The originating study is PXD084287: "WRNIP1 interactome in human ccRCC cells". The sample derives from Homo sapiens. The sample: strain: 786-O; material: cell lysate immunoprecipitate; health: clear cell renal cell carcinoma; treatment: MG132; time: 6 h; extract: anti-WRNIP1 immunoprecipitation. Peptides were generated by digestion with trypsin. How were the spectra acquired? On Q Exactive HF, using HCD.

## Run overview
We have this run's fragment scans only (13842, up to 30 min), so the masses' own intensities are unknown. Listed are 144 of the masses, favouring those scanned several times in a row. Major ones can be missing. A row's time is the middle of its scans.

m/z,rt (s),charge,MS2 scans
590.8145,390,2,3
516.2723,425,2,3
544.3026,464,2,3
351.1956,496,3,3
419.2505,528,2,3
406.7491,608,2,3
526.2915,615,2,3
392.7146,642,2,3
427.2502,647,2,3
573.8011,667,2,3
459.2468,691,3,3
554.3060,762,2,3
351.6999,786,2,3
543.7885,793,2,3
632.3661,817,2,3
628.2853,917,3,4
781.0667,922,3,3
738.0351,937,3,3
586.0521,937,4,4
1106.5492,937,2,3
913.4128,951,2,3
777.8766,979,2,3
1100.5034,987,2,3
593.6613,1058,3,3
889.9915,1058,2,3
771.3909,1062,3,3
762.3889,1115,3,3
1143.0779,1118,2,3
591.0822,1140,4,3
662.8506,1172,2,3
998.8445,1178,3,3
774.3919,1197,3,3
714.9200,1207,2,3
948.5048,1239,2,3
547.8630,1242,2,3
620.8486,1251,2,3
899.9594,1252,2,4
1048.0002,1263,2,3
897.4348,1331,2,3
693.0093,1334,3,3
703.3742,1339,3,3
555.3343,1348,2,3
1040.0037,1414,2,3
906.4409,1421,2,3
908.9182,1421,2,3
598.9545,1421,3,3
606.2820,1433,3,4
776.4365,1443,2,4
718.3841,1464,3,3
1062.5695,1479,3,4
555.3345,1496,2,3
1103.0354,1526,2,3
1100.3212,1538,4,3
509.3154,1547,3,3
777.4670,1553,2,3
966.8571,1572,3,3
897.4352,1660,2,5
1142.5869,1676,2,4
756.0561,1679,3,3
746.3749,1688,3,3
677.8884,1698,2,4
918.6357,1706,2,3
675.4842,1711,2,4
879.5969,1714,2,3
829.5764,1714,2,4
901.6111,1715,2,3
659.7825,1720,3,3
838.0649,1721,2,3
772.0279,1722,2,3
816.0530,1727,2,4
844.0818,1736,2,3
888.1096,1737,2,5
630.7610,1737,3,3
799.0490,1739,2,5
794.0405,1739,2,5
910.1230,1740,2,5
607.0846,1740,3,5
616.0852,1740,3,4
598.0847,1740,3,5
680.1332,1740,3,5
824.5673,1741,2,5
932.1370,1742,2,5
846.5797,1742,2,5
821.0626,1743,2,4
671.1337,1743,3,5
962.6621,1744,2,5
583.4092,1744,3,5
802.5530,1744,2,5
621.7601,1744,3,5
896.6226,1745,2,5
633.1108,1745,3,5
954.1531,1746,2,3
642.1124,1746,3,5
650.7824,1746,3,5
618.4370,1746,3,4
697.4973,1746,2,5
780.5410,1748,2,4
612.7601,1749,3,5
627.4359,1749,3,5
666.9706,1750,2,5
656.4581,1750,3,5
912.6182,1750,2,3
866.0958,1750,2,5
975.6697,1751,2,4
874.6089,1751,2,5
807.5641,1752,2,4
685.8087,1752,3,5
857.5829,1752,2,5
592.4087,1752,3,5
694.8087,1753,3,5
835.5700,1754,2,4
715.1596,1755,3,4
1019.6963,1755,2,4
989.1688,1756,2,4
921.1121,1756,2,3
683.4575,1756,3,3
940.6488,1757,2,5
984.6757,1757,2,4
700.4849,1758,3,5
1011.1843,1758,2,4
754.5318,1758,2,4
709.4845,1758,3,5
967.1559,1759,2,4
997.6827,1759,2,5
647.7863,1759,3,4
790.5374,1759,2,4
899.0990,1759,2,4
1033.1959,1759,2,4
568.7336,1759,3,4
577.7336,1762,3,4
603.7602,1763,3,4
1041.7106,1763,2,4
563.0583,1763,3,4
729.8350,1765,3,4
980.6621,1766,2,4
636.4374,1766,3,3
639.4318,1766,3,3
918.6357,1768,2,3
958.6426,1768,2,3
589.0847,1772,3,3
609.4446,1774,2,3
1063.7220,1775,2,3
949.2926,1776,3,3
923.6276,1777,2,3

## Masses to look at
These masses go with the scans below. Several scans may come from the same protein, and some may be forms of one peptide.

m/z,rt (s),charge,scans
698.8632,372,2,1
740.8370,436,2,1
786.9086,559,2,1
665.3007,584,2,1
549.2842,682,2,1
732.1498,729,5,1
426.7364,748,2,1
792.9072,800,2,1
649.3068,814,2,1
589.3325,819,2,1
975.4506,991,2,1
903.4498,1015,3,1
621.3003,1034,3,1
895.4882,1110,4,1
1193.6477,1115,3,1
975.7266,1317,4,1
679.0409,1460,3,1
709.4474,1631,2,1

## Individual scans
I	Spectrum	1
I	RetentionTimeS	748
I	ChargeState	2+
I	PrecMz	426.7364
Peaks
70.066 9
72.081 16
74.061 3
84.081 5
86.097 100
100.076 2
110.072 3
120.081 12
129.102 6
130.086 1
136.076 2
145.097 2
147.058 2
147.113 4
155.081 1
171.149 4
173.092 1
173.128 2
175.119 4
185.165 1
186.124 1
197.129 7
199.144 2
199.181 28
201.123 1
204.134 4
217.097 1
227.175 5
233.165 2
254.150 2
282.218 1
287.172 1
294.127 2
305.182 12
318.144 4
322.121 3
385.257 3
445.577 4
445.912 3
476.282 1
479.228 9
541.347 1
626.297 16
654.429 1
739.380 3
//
Peaks accounted for:
y1+ +K 147.113
y2+ +G 204.134
y3+ +T 305.182
y4+ +C[+71.0371] 479.228
y5+ +F 626.297
y6+ +L 739.380
b2+ +LL 227.175
y1-H2O+ 129.102
y1-NH3+ 130.086
y2-H2O+ 186.124
y3-H2O+ 287.172
a2+ 199.181
int FC[+71.0371]-CO 294.127
int FC[+71.0371] 322.121
Imm-T 74.061
Imm-K-NH3 84.081
Imm-L/I 86.097
Imm-F 120.081
Sequence: LLFC[+71.0371]TGK
Match probability: 90%

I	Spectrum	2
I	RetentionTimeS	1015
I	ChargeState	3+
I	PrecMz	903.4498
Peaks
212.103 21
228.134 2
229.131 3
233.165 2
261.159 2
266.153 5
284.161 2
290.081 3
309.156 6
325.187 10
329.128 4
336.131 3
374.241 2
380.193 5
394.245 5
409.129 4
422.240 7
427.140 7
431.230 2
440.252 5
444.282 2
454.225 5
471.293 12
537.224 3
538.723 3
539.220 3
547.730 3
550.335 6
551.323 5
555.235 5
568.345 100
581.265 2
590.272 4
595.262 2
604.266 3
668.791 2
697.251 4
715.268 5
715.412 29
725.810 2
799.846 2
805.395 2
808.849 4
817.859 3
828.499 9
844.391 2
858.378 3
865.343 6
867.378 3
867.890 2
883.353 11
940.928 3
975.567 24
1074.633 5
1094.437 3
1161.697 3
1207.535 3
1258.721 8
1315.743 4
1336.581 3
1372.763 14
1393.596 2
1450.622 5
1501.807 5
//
Peaks accounted for:
y3+ +NIK 374.241
y4+ +P 471.293
y5+ +P 568.345
y6+ +F 715.412
y7+ +I 828.499
y8+ +F 975.567
y9+ +V 1074.633
y11+ +PS 1258.721
y12+ +G 1315.743
y13+ +G 1372.763
y14+ +E 1501.807
b2+ +EC[+57.0215] 290.081
b3+ +H 427.140
b4+ +K 555.235
b5+ +C[+57.0215] 715.268
b7+ +PA 883.353
b9++ +PN 547.730
b10+ +L 1207.535
b10++ 604.266
b11+ +E 1336.581
b11++ 668.791
b12+ +G 1393.596
b13+ +G 1450.622
b13++ 725.810
b15++ +PS 817.859
b17++ +VF 940.928
y5-NH3+ 551.323
b3-H2O+ 409.129
b4-H2O+ 537.224
b5-H2O+ 697.251
b7-H2O+ 865.343
b9-H2O++ 538.723
b9-NH3++ 539.220
b10-H2O++ 595.262
b15-H2O++ 808.849
b16-H2O++ 858.378
int PN 212.103
int NL 228.134
int FI-CO 233.165
int FI 261.159
int PSV 284.161
int PPN 309.156
int PNL 325.187
int C[+57.0215]PA 329.128
int PAPN 380.193
int PPNI 422.240
int PSVF 431.230
Sequence: EC[+57.0215]HKC[+57.0215]PAPNLEGGPSVFIFPPNIK
Match probability: 99%

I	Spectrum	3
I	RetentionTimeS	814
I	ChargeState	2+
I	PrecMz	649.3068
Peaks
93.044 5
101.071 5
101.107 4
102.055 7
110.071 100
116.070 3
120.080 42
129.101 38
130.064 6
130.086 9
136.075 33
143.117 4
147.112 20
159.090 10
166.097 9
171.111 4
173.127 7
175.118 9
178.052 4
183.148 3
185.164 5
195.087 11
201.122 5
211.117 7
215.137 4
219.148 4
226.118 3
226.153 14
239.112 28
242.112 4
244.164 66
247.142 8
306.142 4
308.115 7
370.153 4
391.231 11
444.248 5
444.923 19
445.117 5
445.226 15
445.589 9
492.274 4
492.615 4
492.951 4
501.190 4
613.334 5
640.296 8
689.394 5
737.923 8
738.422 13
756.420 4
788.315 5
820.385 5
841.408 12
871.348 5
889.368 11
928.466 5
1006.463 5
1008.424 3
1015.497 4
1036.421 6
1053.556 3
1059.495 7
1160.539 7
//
Peaks accounted for:
y1+ +K 147.112
y2+ +P 244.164
y3+ +F 391.231
y4+ +T 492.274
y9+ 1059.495
y10+ +T 1160.539
b2+ +HT 239.112
b3+ +M 370.153
b4+ +M 501.190
y1-H2O+ 129.101
y1-NH3+ 130.086
y2-H2O+ 226.153
b7-H2O+ 788.315
b8-H2O+ 889.368
b9-H2O+ 1036.421
a2+ 211.117
precursor-H2O++ 640.296
int FSA 306.142
Imm-K 101.107
Imm-H 110.071
Imm-F 120.080
Sequence: HTMMFSATFPK
Match probability: 99%

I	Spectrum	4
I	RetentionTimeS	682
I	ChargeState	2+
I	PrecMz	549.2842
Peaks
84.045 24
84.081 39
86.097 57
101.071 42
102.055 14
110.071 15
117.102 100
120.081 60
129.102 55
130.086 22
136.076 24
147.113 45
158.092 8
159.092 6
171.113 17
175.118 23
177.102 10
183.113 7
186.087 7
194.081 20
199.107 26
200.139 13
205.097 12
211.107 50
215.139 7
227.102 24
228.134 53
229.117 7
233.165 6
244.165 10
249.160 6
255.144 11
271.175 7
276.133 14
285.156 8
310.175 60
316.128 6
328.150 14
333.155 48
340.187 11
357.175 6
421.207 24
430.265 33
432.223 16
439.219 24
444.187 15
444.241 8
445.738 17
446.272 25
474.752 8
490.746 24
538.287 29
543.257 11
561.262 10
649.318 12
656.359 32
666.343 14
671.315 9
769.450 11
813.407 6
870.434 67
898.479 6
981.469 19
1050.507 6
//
Peaks accounted for:
y1+ +K 147.113
y2+ +Y 310.175
y3+ +E 439.219
y4+ +V 538.287
y5+ +Q 666.343
y6+ +F 813.407
y7+ +G 870.434
b2+ +VQ 228.134
b3+ +G 285.156
b4+ +F 432.223
y1-H2O+ 129.102
y1-NH3+ 130.086
y3-H2O+ 421.207
y5-NH3+ 649.318
y8-NH3+ 981.469
y8-H2O++ 490.746
b2-NH3+ 211.107
b5-NH3+ 543.257
a2+ 200.139
int QG-CO 158.092
int GF-CO 177.102
int QG 186.087
int GF 205.097
int VE 229.117
int FQ 276.133
int QGF 333.155
int QVE 357.175
Imm-E-H2O 84.045
Imm-K-NH3 84.081
Imm-Q 101.071
Imm-E 102.055
Imm-F 120.081
Imm-Y 136.076
Sequence: VQGFQVEYK
Match probability: 99%

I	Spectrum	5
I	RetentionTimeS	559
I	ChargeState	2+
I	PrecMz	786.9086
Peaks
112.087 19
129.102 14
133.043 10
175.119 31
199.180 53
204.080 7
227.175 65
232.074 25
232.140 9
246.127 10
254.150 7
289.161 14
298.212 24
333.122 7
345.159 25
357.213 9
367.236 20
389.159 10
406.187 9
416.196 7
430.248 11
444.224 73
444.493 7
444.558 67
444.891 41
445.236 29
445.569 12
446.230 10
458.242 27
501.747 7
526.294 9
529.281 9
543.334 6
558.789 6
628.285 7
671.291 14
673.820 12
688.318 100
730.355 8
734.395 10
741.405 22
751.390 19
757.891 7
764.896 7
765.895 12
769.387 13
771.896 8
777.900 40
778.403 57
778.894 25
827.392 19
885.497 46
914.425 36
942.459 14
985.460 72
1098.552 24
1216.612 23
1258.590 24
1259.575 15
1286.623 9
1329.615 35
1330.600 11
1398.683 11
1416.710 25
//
Peaks accounted for:
y1+ +R 175.119
y2+ +G 232.140
y3+ +C[+71.0371] 406.187
y6+ +PGQ 688.318
y9++ +ASR 501.747
y12++ +AC[+57.0215]I 673.820
b2+ +LL 227.175
b3+ +A 298.212
b4+ +C[+57.0215] 458.242
b8+ 885.497
b13+ 1398.683
y3-NH3+ 389.159
y6-NH3+ 671.291
y7-NH3+ 827.392
y8-NH3+ 914.425
y9-NH3+ 985.460
y10-NH3+ 1098.552
y12-NH3+ 1329.615
a2+ 199.180
a4+ 430.248
precursor-H2O++ 777.900
int AC[+57.0215]-CO 204.080
int AC[+57.0215] 232.074
int LAC[+57.0215] 345.159
int AC[+57.0215]IA 416.196
Imm-R-NH3 112.087
Imm-C(cam) 133.043
precursor-H2O++ iso1 778.403
Sequence: LLAC[+57.0215]IASRPGQC[+71.0371]GR
Match probability: 90%

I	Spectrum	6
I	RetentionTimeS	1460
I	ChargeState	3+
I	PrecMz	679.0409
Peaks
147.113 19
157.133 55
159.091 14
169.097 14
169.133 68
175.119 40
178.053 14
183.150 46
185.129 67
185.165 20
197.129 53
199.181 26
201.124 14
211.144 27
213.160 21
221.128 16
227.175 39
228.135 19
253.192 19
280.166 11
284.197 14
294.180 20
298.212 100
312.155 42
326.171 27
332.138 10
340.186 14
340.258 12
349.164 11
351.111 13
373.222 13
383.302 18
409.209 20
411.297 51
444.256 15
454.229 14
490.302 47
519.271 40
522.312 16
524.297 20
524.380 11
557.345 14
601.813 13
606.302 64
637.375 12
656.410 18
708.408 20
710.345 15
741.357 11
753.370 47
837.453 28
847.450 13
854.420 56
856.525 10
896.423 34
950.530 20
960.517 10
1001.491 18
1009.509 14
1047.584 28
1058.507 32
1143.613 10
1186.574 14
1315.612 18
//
Peaks accounted for:
y1+ +R 175.119
y2+ +C[+71.0371] 349.164
y4+ +GI 519.271
y5+ +S 606.302
y6+ +F 753.370
y7+ +T 854.420
y8+ +F 1001.491
y9+ +G 1058.507
y10+ +Q 1186.574
y11+ +E 1315.612
b2+ +AL 185.129
b3+ +L 298.212
b4+ +L 411.297
b5+ +L 524.380
y2-NH3+ 332.138
a2+ 157.133
a4+ 383.302
int PVE 326.171
int LLL 340.258
int PVEQ 454.229
Sequence: ALLLLPVEQGFTFSGIC[+71.0371]R
Match probability: 90%

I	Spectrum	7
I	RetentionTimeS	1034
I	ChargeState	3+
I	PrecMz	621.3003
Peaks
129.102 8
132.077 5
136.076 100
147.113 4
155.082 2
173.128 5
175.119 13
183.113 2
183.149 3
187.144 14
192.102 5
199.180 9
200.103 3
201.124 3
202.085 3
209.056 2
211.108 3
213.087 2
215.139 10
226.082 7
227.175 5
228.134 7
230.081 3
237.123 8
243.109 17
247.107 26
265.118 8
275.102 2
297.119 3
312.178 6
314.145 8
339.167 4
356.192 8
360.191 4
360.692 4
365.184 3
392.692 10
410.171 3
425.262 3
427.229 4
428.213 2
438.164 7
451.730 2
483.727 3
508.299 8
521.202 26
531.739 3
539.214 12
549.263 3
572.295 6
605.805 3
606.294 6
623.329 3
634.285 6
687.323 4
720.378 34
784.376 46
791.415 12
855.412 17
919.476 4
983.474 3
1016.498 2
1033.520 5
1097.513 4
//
Peaks accounted for:
y1+ +R 175.119
y2+ +H 312.178
y3+ +L 425.262
y4+ +M[+15.9949] 572.295
y5+ +D 687.323
y6+ +P 784.376
y6++ 392.692
y7+ +A 855.412
y7++ 428.213
y8+ +Q 983.474
y9+ +N 1097.513
y9++ 549.263
y10++ +L 605.805
b2+ +[-17.0265]-QY 275.102
b3+ +Y 438.164
b4+ +T 539.214
y4-CH4SO+ 508.299
y5-CH4SO+ 623.329
y6-CH4SO+ 720.378
y6-CH4SO++ 360.692
y7-CH4SO+ 791.415
y8-CH4SO+ 919.476
y8-NH3++ 483.727
y9-CH4SO+ 1033.520
b4-H2O+ 521.202
b5-H2O+ 634.285
a2+ 247.107
a3+ 410.171
int TL-CO 187.144
int LL-CO 199.180
int QA 200.103
int PD 213.087
int TL 215.139
int LL 227.175
int LN 228.134
int YT-CO 237.123
int NQ 243.109
int YT 265.118
int NQA 314.145
int LNQ 356.192
int LNQA 427.229
Imm-Y 136.076
Sequence: [-17.0265]-QYYTLLNQAPDM[+15.9949]LHR
Match probability: 99%

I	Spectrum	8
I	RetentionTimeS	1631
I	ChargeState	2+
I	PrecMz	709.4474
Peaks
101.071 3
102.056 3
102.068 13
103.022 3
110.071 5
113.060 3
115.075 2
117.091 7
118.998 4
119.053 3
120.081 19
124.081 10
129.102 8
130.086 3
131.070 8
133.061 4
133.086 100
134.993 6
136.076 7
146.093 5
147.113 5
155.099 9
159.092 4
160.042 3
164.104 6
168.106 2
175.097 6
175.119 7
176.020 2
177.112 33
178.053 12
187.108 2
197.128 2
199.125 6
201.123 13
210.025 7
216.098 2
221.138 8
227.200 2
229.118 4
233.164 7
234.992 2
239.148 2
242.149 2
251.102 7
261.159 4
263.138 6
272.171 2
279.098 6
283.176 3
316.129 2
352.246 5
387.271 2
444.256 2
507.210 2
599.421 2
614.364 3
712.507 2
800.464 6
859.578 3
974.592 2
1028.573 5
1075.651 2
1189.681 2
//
Peaks accounted for: no ion series assigned
Sequence: no confident match

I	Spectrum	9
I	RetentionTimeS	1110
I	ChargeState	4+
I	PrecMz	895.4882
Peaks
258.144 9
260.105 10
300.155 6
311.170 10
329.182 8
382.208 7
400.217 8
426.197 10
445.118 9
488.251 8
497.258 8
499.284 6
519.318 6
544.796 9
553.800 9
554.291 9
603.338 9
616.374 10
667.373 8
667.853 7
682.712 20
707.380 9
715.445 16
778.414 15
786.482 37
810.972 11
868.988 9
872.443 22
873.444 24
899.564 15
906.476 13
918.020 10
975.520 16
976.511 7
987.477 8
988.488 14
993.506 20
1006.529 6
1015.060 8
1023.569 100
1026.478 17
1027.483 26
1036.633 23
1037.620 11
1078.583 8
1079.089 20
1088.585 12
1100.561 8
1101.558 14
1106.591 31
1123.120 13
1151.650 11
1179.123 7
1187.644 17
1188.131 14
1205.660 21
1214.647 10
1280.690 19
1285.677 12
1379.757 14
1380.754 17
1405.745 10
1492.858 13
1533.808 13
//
Peaks accounted for:
y5+ 616.374
y6+ +V 715.445
y7+ +A 786.482
y8+ +L 899.564
y9+ +H 1036.633
y10+ +D 1151.650
y11+ +E 1280.690
y12+ +V 1379.757
y13+ +L 1492.858
y14++ +K 810.972
y16++ +VD 918.020
y18++ +PN 1023.569
y18+++ 682.712
y20++ +AQ 1123.120
y21++ +E 1187.644
b3+ +GSL 258.144
b4+ +A 329.182
b5+ +A 400.217
b6+ +V 499.284
b8+ +AH 707.380
b9+ +A 778.414
b10+ +Q 906.476
b11+ +S 993.506
b11++ 497.258
b12+ +L 1106.591
b12++ 553.800
b13+ +V 1205.660
b13++ 603.338
b14++ +E 667.853
b15+ +A 1405.745
b16+ +Q 1533.808
b24++ 1214.647
y18-NH3++ 1015.060
y19-H2O++ 1078.583
y19-NH3++ 1079.089
y21-NH3++ 1179.123
b4-H2O+ 311.170
b5-H2O+ 382.208
b11-H2O++ 488.251
b12-H2O+ 1088.585
b12-H2O++ 544.796
int VEA 300.155
int EAQP 426.197
int PNVDK 554.291
int PNVDKL 667.373
y12+ iso1 1380.754
Sequence: GSLAAVAHAQSLVEAQPNVDKLVEDHLAVQSLIR
Match probability: 99%

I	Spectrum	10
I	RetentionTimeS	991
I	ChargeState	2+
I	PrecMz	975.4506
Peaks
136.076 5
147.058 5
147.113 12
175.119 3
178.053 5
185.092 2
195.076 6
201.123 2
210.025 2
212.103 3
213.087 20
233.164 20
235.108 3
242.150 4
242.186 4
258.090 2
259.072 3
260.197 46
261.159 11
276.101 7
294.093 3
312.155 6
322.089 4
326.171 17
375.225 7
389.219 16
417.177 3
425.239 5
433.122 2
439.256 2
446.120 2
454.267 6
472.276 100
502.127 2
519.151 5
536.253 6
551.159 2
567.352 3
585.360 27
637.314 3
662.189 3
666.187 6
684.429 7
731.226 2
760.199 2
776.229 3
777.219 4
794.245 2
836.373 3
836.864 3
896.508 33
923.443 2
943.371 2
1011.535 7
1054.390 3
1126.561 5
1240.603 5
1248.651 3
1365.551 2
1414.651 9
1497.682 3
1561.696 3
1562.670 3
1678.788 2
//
Peaks accounted for:
y1+ +K 147.113
y2+ +L 260.197
y3+ +D 375.225
y4+ +P 472.276
y5+ +L 585.360
y6+ +V 684.429
y8+ +PD 896.508
y9+ +D 1011.535
y10+ +D 1126.561
y11+ +N 1240.603
y12+ +C[+71.0371] 1414.651
y13+ +M[+15.9949] 1561.696
b2+ +FL 261.159
b3+ +Q 389.219
b4+ +M[+15.9949] 536.253
b8+ 1054.390
b11+ +PDV 1365.551
y2-H2O+ 242.186
y4-H2O+ 454.267
y5-H2O+ 567.352
y13-CH4SO+ 1497.682
y14-H2O++ 836.373
y14-NH3++ 836.864
a2+ 233.164
int DP-CO 185.092
int DP 213.087
int LQ 242.150
int QM[+15.9949] 276.101
int M[+15.9949]C[+71.0371]-CO 294.093
int PDV 312.155
int M[+15.9949]C[+71.0371] 322.089
int LPD 326.171
int PDVL 425.239
int LPDL 439.256
int C[+71.0371]NDD 519.151
int M[+15.9949]C[+71.0371]ND 551.159
int PDVLPD 637.314
Sequence: FLQM[+15.9949]C[+71.0371]NDDPDVLPDLK
Match probability: 90%

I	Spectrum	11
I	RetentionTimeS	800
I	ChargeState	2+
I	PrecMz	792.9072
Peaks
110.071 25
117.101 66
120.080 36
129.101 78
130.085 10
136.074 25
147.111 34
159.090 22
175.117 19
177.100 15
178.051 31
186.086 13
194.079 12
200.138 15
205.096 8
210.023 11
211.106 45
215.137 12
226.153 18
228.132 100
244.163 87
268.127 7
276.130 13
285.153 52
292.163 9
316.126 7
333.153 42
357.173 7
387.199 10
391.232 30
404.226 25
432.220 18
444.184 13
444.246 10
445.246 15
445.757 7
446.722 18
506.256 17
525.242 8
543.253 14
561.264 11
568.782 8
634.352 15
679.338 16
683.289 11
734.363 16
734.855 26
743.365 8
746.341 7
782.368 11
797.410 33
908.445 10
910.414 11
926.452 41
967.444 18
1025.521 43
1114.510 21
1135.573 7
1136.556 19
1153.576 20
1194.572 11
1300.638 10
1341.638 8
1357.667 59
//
Relative to scan 4, this peptide measures about 487.25 Da heavier. The peaks in common include scan 4's b2+, b3+, b4+ and y1+. Shifted by that mass: that scan's y2+ to 797.410 (y6+ here), y3+ to 926.452 (y7+ here), y4+ to 1025.521 (y8+ here), y5+ to 1153.576 (y9+ here), y6+ to 1300.638 (y10+ here).
Peaks accounted for:
y1+ +K 147.111
y2+ +P 244.163
y3+ +F 391.232
y4+ +D 506.256
y5+ +K 634.352
y6+ +Y 797.410
y7+ +E 926.452
y8+ +V 1025.521
y9+ +Q 1153.576
y10+ +F 1300.638
y11+ +G 1357.667
y11++ 679.338
y12++ +Q 743.365
b2+ +VQ 228.132
b3+ +G 285.153
b4+ +F 432.220
b10+ 1194.572
b11+ +F 1341.638
y1-H2O+ 129.101
y1-NH3+ 130.085
y2-H2O+ 226.153
y7-H2O+ 908.445
y9-H2O+ 1135.573
y9-NH3+ 1136.556
y9-NH3++ 568.782
y12-H2O++ 734.363
y12-NH3++ 734.855
b2-NH3+ 211.106
b3-NH3+ 268.127
b5-NH3+ 543.253
a2+ 200.138
a4+ 404.226
int GF-CO 177.100
int QG 186.086
int GF 205.096
int FQ 276.130
int YK 292.163
int QGF 333.153
int QVE 357.173
Imm-F 120.080
Imm-Y 136.074
Sequence: VQGFQVEYKDFPK
Match probability: 99%

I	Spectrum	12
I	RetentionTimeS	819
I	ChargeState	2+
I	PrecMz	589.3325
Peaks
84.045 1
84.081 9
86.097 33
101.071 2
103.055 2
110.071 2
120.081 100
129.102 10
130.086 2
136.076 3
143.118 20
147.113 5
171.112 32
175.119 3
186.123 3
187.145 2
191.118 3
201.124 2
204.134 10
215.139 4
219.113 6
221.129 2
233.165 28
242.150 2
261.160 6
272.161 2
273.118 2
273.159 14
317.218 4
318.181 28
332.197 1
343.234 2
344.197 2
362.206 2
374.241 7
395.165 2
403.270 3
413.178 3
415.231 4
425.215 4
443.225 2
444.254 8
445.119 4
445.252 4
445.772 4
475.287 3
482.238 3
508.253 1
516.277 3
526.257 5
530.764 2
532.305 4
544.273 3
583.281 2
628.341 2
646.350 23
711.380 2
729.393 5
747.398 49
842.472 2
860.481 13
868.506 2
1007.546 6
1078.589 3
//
Peaks accounted for:
y1+ +K 147.113
y2+ +G 204.134
y3+ +L 317.218
y4+ +G 374.241
y5+ +T 475.287
y9+ 747.398
y10+ +I 860.481
y11+ +F 1007.546
y12+ +A 1078.589
b2+ +VA 171.112
b3+ +F 318.181
b7+ 646.350
y1-H2O+ 129.102
y1-NH3+ 130.086
y2-H2O+ 186.123
y9-H2O+ 729.393
y10-H2O+ 842.472
b7-H2O+ 628.341
a2+ 143.118
int IT-CO 187.145
int AF-CO 191.118
int IT 215.139
int AF 219.113
int FI-CO 233.165
int FI 261.160
int ITG 272.161
int TGGG 273.118
int AFI 332.197
int FIT-H2O 344.197
int FIT 362.206
Imm-K-NH3 84.081
Imm-L/I 86.097
Imm-F 120.081
Sequence: VAFITGGGTGLGK
Match probability: 99%

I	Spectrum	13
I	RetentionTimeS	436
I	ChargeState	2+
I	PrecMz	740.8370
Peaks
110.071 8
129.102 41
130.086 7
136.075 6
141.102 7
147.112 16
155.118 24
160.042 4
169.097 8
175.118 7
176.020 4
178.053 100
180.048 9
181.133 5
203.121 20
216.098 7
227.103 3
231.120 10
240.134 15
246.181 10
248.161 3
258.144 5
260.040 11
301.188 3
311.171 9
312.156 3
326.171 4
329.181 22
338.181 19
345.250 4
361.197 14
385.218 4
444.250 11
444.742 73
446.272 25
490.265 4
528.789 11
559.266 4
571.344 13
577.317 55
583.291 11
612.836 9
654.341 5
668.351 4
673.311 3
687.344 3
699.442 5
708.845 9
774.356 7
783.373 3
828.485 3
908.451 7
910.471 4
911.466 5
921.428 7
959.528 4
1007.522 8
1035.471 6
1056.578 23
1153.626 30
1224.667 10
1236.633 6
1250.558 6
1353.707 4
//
Peaks accounted for:
y1+ +K 147.112
y2+ +T 248.161
y3+ +H 385.218
y4+ +C[+71.0371] 559.266
y5+ +N 673.311
y6+ +T 774.356
y7+ +F 921.428
y8+ +N 1035.471
y10+ +SQ 1250.558
b2+ +VM 231.120
y1-H2O+ 129.102
y1-NH3+ 130.086
a2+ 203.121
Imm-H 110.071
Sequence: VMSQNFTNC[+71.0371]HTK
Match probability: 40%

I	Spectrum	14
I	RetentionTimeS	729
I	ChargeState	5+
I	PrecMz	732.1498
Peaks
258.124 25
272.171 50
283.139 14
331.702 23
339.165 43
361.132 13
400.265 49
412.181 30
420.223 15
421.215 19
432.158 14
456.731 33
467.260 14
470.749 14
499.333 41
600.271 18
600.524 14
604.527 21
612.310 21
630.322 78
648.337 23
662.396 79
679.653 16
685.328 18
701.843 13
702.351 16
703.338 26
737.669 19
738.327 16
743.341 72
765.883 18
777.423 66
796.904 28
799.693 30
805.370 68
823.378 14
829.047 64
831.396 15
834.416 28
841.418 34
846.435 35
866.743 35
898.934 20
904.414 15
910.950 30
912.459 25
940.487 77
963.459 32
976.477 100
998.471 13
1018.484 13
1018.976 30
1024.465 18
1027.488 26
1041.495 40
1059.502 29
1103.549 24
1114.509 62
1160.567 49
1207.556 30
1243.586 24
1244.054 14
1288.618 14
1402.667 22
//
Peaks accounted for:
y2+ +PR 272.171
y3+ +K 400.265
y4+ +V 499.333
y5+ +Y 662.396
y5++ 331.702
y6+ +D 777.423
y7+ +Y 940.487
y7++ 470.749
y8+ +Y 1103.549
y9+ +G 1160.567
y10+ +Q 1288.618
y11+ +N 1402.667
y11++ 701.843
y12++ +K 765.883
y13++ +H 834.416
y14++ +E 898.934
y15++ +E 963.459
y16++ +Q 1027.488
y16+++ 685.328
y17++ +C[+71.0371] 1114.509
y17+++ 743.341
y18++ +W 1207.556
y18+++ 805.370
y19+++ +A 829.047
y20+++ +L 866.743
b5+ 648.337
b9+ 1059.502
y16-H2O++ 1018.484
y16-NH3++ 1018.976
b3-H2O+ 339.165
b4-H2O+ 467.260
b5-H2O+ 630.322
b7-H2O+ 841.418
b7-H2O++ 421.215
b8-H2O+ 912.459
b8-H2O++ 456.731
b9-H2O+ 1041.495
int AW 258.124
int PNA 283.139
int WC[+71.0371] 361.132
int PNAE 412.181
int QKY 420.223
y11++ iso1 702.351
Sequence: EVQKYPNAELAWC[+71.0371]QEEHKNQGYYDYVKPR
Match probability: 90%

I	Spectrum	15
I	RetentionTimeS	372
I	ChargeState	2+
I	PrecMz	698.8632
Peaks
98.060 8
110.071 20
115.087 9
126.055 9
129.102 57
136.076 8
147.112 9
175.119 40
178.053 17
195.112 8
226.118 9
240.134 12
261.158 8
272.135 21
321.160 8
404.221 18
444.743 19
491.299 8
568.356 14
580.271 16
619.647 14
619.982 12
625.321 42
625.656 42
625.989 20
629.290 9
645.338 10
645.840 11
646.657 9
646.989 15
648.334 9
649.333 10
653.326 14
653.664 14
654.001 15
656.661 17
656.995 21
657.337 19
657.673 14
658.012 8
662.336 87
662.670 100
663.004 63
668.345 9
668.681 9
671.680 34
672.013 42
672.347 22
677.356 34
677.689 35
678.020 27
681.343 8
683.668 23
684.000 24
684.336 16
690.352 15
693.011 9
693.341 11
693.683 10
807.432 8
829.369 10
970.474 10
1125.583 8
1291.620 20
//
Peaks accounted for: no ion series assigned
Sequence: unknown

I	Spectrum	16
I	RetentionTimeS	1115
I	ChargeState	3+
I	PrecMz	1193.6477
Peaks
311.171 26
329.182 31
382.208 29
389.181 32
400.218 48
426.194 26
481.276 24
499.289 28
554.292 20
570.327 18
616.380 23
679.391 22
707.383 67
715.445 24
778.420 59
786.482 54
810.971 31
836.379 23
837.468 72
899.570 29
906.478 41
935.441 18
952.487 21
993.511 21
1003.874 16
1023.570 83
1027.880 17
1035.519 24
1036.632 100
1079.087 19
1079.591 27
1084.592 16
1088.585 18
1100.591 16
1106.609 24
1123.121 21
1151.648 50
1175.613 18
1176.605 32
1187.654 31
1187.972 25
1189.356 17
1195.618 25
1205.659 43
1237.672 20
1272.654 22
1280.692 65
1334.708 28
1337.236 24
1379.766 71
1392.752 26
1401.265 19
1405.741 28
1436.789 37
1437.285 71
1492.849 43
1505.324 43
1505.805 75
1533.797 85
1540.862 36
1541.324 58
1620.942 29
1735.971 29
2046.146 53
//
The same neutral mass as scan 9, in a different charge state and at about the same time. Recurring here: that scan's y10+, y11+, y12+, y13+, y14++, y18++, y20++ and y21++.
Peaks accounted for:
y5+ 616.380
y6+ +V 715.445
y7+ +A 786.482
y8+ +L 899.570
y9+ +H 1036.632
y10+ +D 1151.648
y11+ +E 1280.692
y12+ +V 1379.766
y13+ +L 1492.849
y14+ +K 1620.942
y14++ 810.971
y15+ +D 1735.971
y18+ +PNV 2046.146
y18++ 1023.570
y20++ +AQ 1123.121
y21++ +E 1187.654
y24++ +SLV 1337.236
y25++ +Q 1401.265
y26++ +A 1436.789
y27++ +H 1505.324
b4+ 329.182
b5+ +A 400.218
b6+ +V 499.289
b7+ +A 570.327
b8+ +H 707.383
b9+ +A 778.420
b10+ +Q 906.478
b11+ +S 993.511
b12+ +L 1106.609
b13+ +V 1205.659
b14+ +E 1334.708
b15+ +A 1405.741
b16+ +Q 1533.797
b22++ 1100.591
y19-NH3++ 1079.087
y25-NH3++ 1392.752
b4-H2O+ 311.171
b5-H2O+ 382.208
b6-H2O+ 481.276
b12-H2O+ 1088.585
b21-NH3++ 1035.519
a8+ 679.391
a16+ 1505.805
precursor-NH3+++ 1187.972
int PNVDK 554.292
y19-NH3++ iso1 1079.591
y26++ iso1 1437.285
Sequence: GSLAAVAHAQSLVEAQPNVDKLVEDHLAVQSLIR
Match probability: 99%

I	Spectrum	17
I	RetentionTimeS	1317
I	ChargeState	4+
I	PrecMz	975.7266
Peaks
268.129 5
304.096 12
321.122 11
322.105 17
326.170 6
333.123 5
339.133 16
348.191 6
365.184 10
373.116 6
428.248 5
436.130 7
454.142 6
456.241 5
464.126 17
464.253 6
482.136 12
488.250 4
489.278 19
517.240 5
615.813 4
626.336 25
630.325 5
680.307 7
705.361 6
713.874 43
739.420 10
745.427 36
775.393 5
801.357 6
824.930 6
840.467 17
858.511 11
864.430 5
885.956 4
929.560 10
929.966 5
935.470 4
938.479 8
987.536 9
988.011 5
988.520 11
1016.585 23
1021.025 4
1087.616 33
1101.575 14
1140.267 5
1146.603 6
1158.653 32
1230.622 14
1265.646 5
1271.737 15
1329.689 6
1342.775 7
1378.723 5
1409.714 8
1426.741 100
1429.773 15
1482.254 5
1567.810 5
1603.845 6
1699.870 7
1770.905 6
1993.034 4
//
Peaks accounted for:
y5+ 489.278
y6+ +H 626.336
y7+ +I 739.420
y8+ +T 840.467
y9+ +F 987.536
y10+ +N 1101.575
y11+ +E 1230.622
y11++ 615.813
y12+ +V 1329.689
y13+ +P 1426.741
y13++ 713.874
y16+ +SSV 1699.870
y17+ +A 1770.905
y17++ 885.956
y20++ +GNV 1021.025
y28++ 1482.254
y28+++ 988.520
y33+++ 1140.267
b3+ +SM[+15.9949]S 322.105
b4+ +C[+57.0215] 482.136
y13-NH3+ 1409.714
y13-NH3++ 705.361
b3-H2O+ 304.096
b4-H2O+ 464.126
a4+ 454.142
int PVE 326.170
Sequence: SM[+15.9949]SC[+57.0215]PSTGLTEDILTHIGNVASSVPVENFTIHGGLSR
Match probability: 90%

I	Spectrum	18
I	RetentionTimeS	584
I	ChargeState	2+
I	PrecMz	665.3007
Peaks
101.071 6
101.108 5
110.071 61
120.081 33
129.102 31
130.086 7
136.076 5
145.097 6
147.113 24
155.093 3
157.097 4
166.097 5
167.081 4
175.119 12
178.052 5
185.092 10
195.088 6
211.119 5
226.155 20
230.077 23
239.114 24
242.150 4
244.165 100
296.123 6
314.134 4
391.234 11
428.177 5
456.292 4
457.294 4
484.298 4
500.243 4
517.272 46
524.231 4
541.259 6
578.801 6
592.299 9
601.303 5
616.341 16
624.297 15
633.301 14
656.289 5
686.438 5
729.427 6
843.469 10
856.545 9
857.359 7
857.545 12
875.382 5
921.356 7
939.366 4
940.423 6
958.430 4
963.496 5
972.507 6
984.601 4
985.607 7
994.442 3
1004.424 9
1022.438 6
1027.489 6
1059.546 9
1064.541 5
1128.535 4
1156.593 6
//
Compared with scan 3, the neutral mass is about 31.99 Da heavier. The peaks in common include that scan's b2+, y1+, y2+ and y3+.
Peaks accounted for:
y1+ +K 147.113
y2+ +P 244.165
y3+ +F 391.234
b2+ +HT 239.114
b8+ 939.366
y1-H2O+ 129.102
y1-NH3+ 130.086
y2-H2O+ 226.155
y9-CH4SO+ 1027.489
y10-CH4SO+ 1128.535
b8-H2O+ 921.356
b9-CH4SO+ 1022.438
a2+ 211.119
precursor-CH4SO++ 633.301
Imm-K 101.108
Imm-H 110.071
Imm-F 120.081
Sequence: HTM[+15.9949]M[+15.9949]FSATFPK
Match probability: 90%

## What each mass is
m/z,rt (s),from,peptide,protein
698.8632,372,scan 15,no label,-
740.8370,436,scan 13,VMSQNFTNC[+71.0371]HTK (only a guess),"G3BP1, if the peptide is right"
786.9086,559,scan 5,LLAC[+57.0215]IASRPGQC[+71.0371]GR,RPS8
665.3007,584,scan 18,HTM[+15.9949]M[+15.9949]FSATFPK,DDX3X (or a close relative)
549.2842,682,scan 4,VQGFQVEYK,STAU1
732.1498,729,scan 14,EVQKYPNAELAWC[+71.0371]QEEHKNQGYYDYVKPR,OGDH
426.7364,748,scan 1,LLFC[+71.0371]TGK,OGDH (or a close relative)
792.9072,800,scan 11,VQGFQVEYKDFPK,STAU1
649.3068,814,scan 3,HTMMFSATFPK,DDX3X (or a close relative)
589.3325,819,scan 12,VAFITGGGTGLGK,DECR1
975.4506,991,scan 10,FLQM[+15.9949]C[+71.0371]NDDPDVLPDLK,OGDH
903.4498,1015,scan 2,EC[+57.0215]HKC[+57.0215]PAPNLEGGPSVFIFPPNIK,-
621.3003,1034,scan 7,[-17.0265]-QYYTLLNQAPDM[+15.9949]LHR,G3BP1
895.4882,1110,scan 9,GSLAAVAHAQSLVEAQPNVDKLVEDHLAVQSLIR,OGDH
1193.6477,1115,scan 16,GSLAAVAHAQSLVEAQPNVDKLVEDHLAVQSLIR,OGDH
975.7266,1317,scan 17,SM[+15.9949]SC[+57.0215]PSTGLTEDILTHIGNVASSVPVENFTIHGGLSR,OGDH
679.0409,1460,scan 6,ALLLLPVEQGFTFSGIC[+71.0371]R,NOL9
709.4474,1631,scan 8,no label,-

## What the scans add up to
- Scans 1, 9, 10, 14, 16 and 17: 5 peptides of 2-oxoglutarate dehydrogenase complex component E1 (OGDH, Q02218). These scans cover residues 102-135, 601-637, 798-813, 901-907 and 944-972 of its 1023 residues. 1 of the peptides could also come from a close relative.
- Scans 4 and 11: 2 peptides of Double-stranded RNA-binding protein Staufen homolog 1 (STAU1, O95793). These scans cover residues 499-511 of its 577 residues.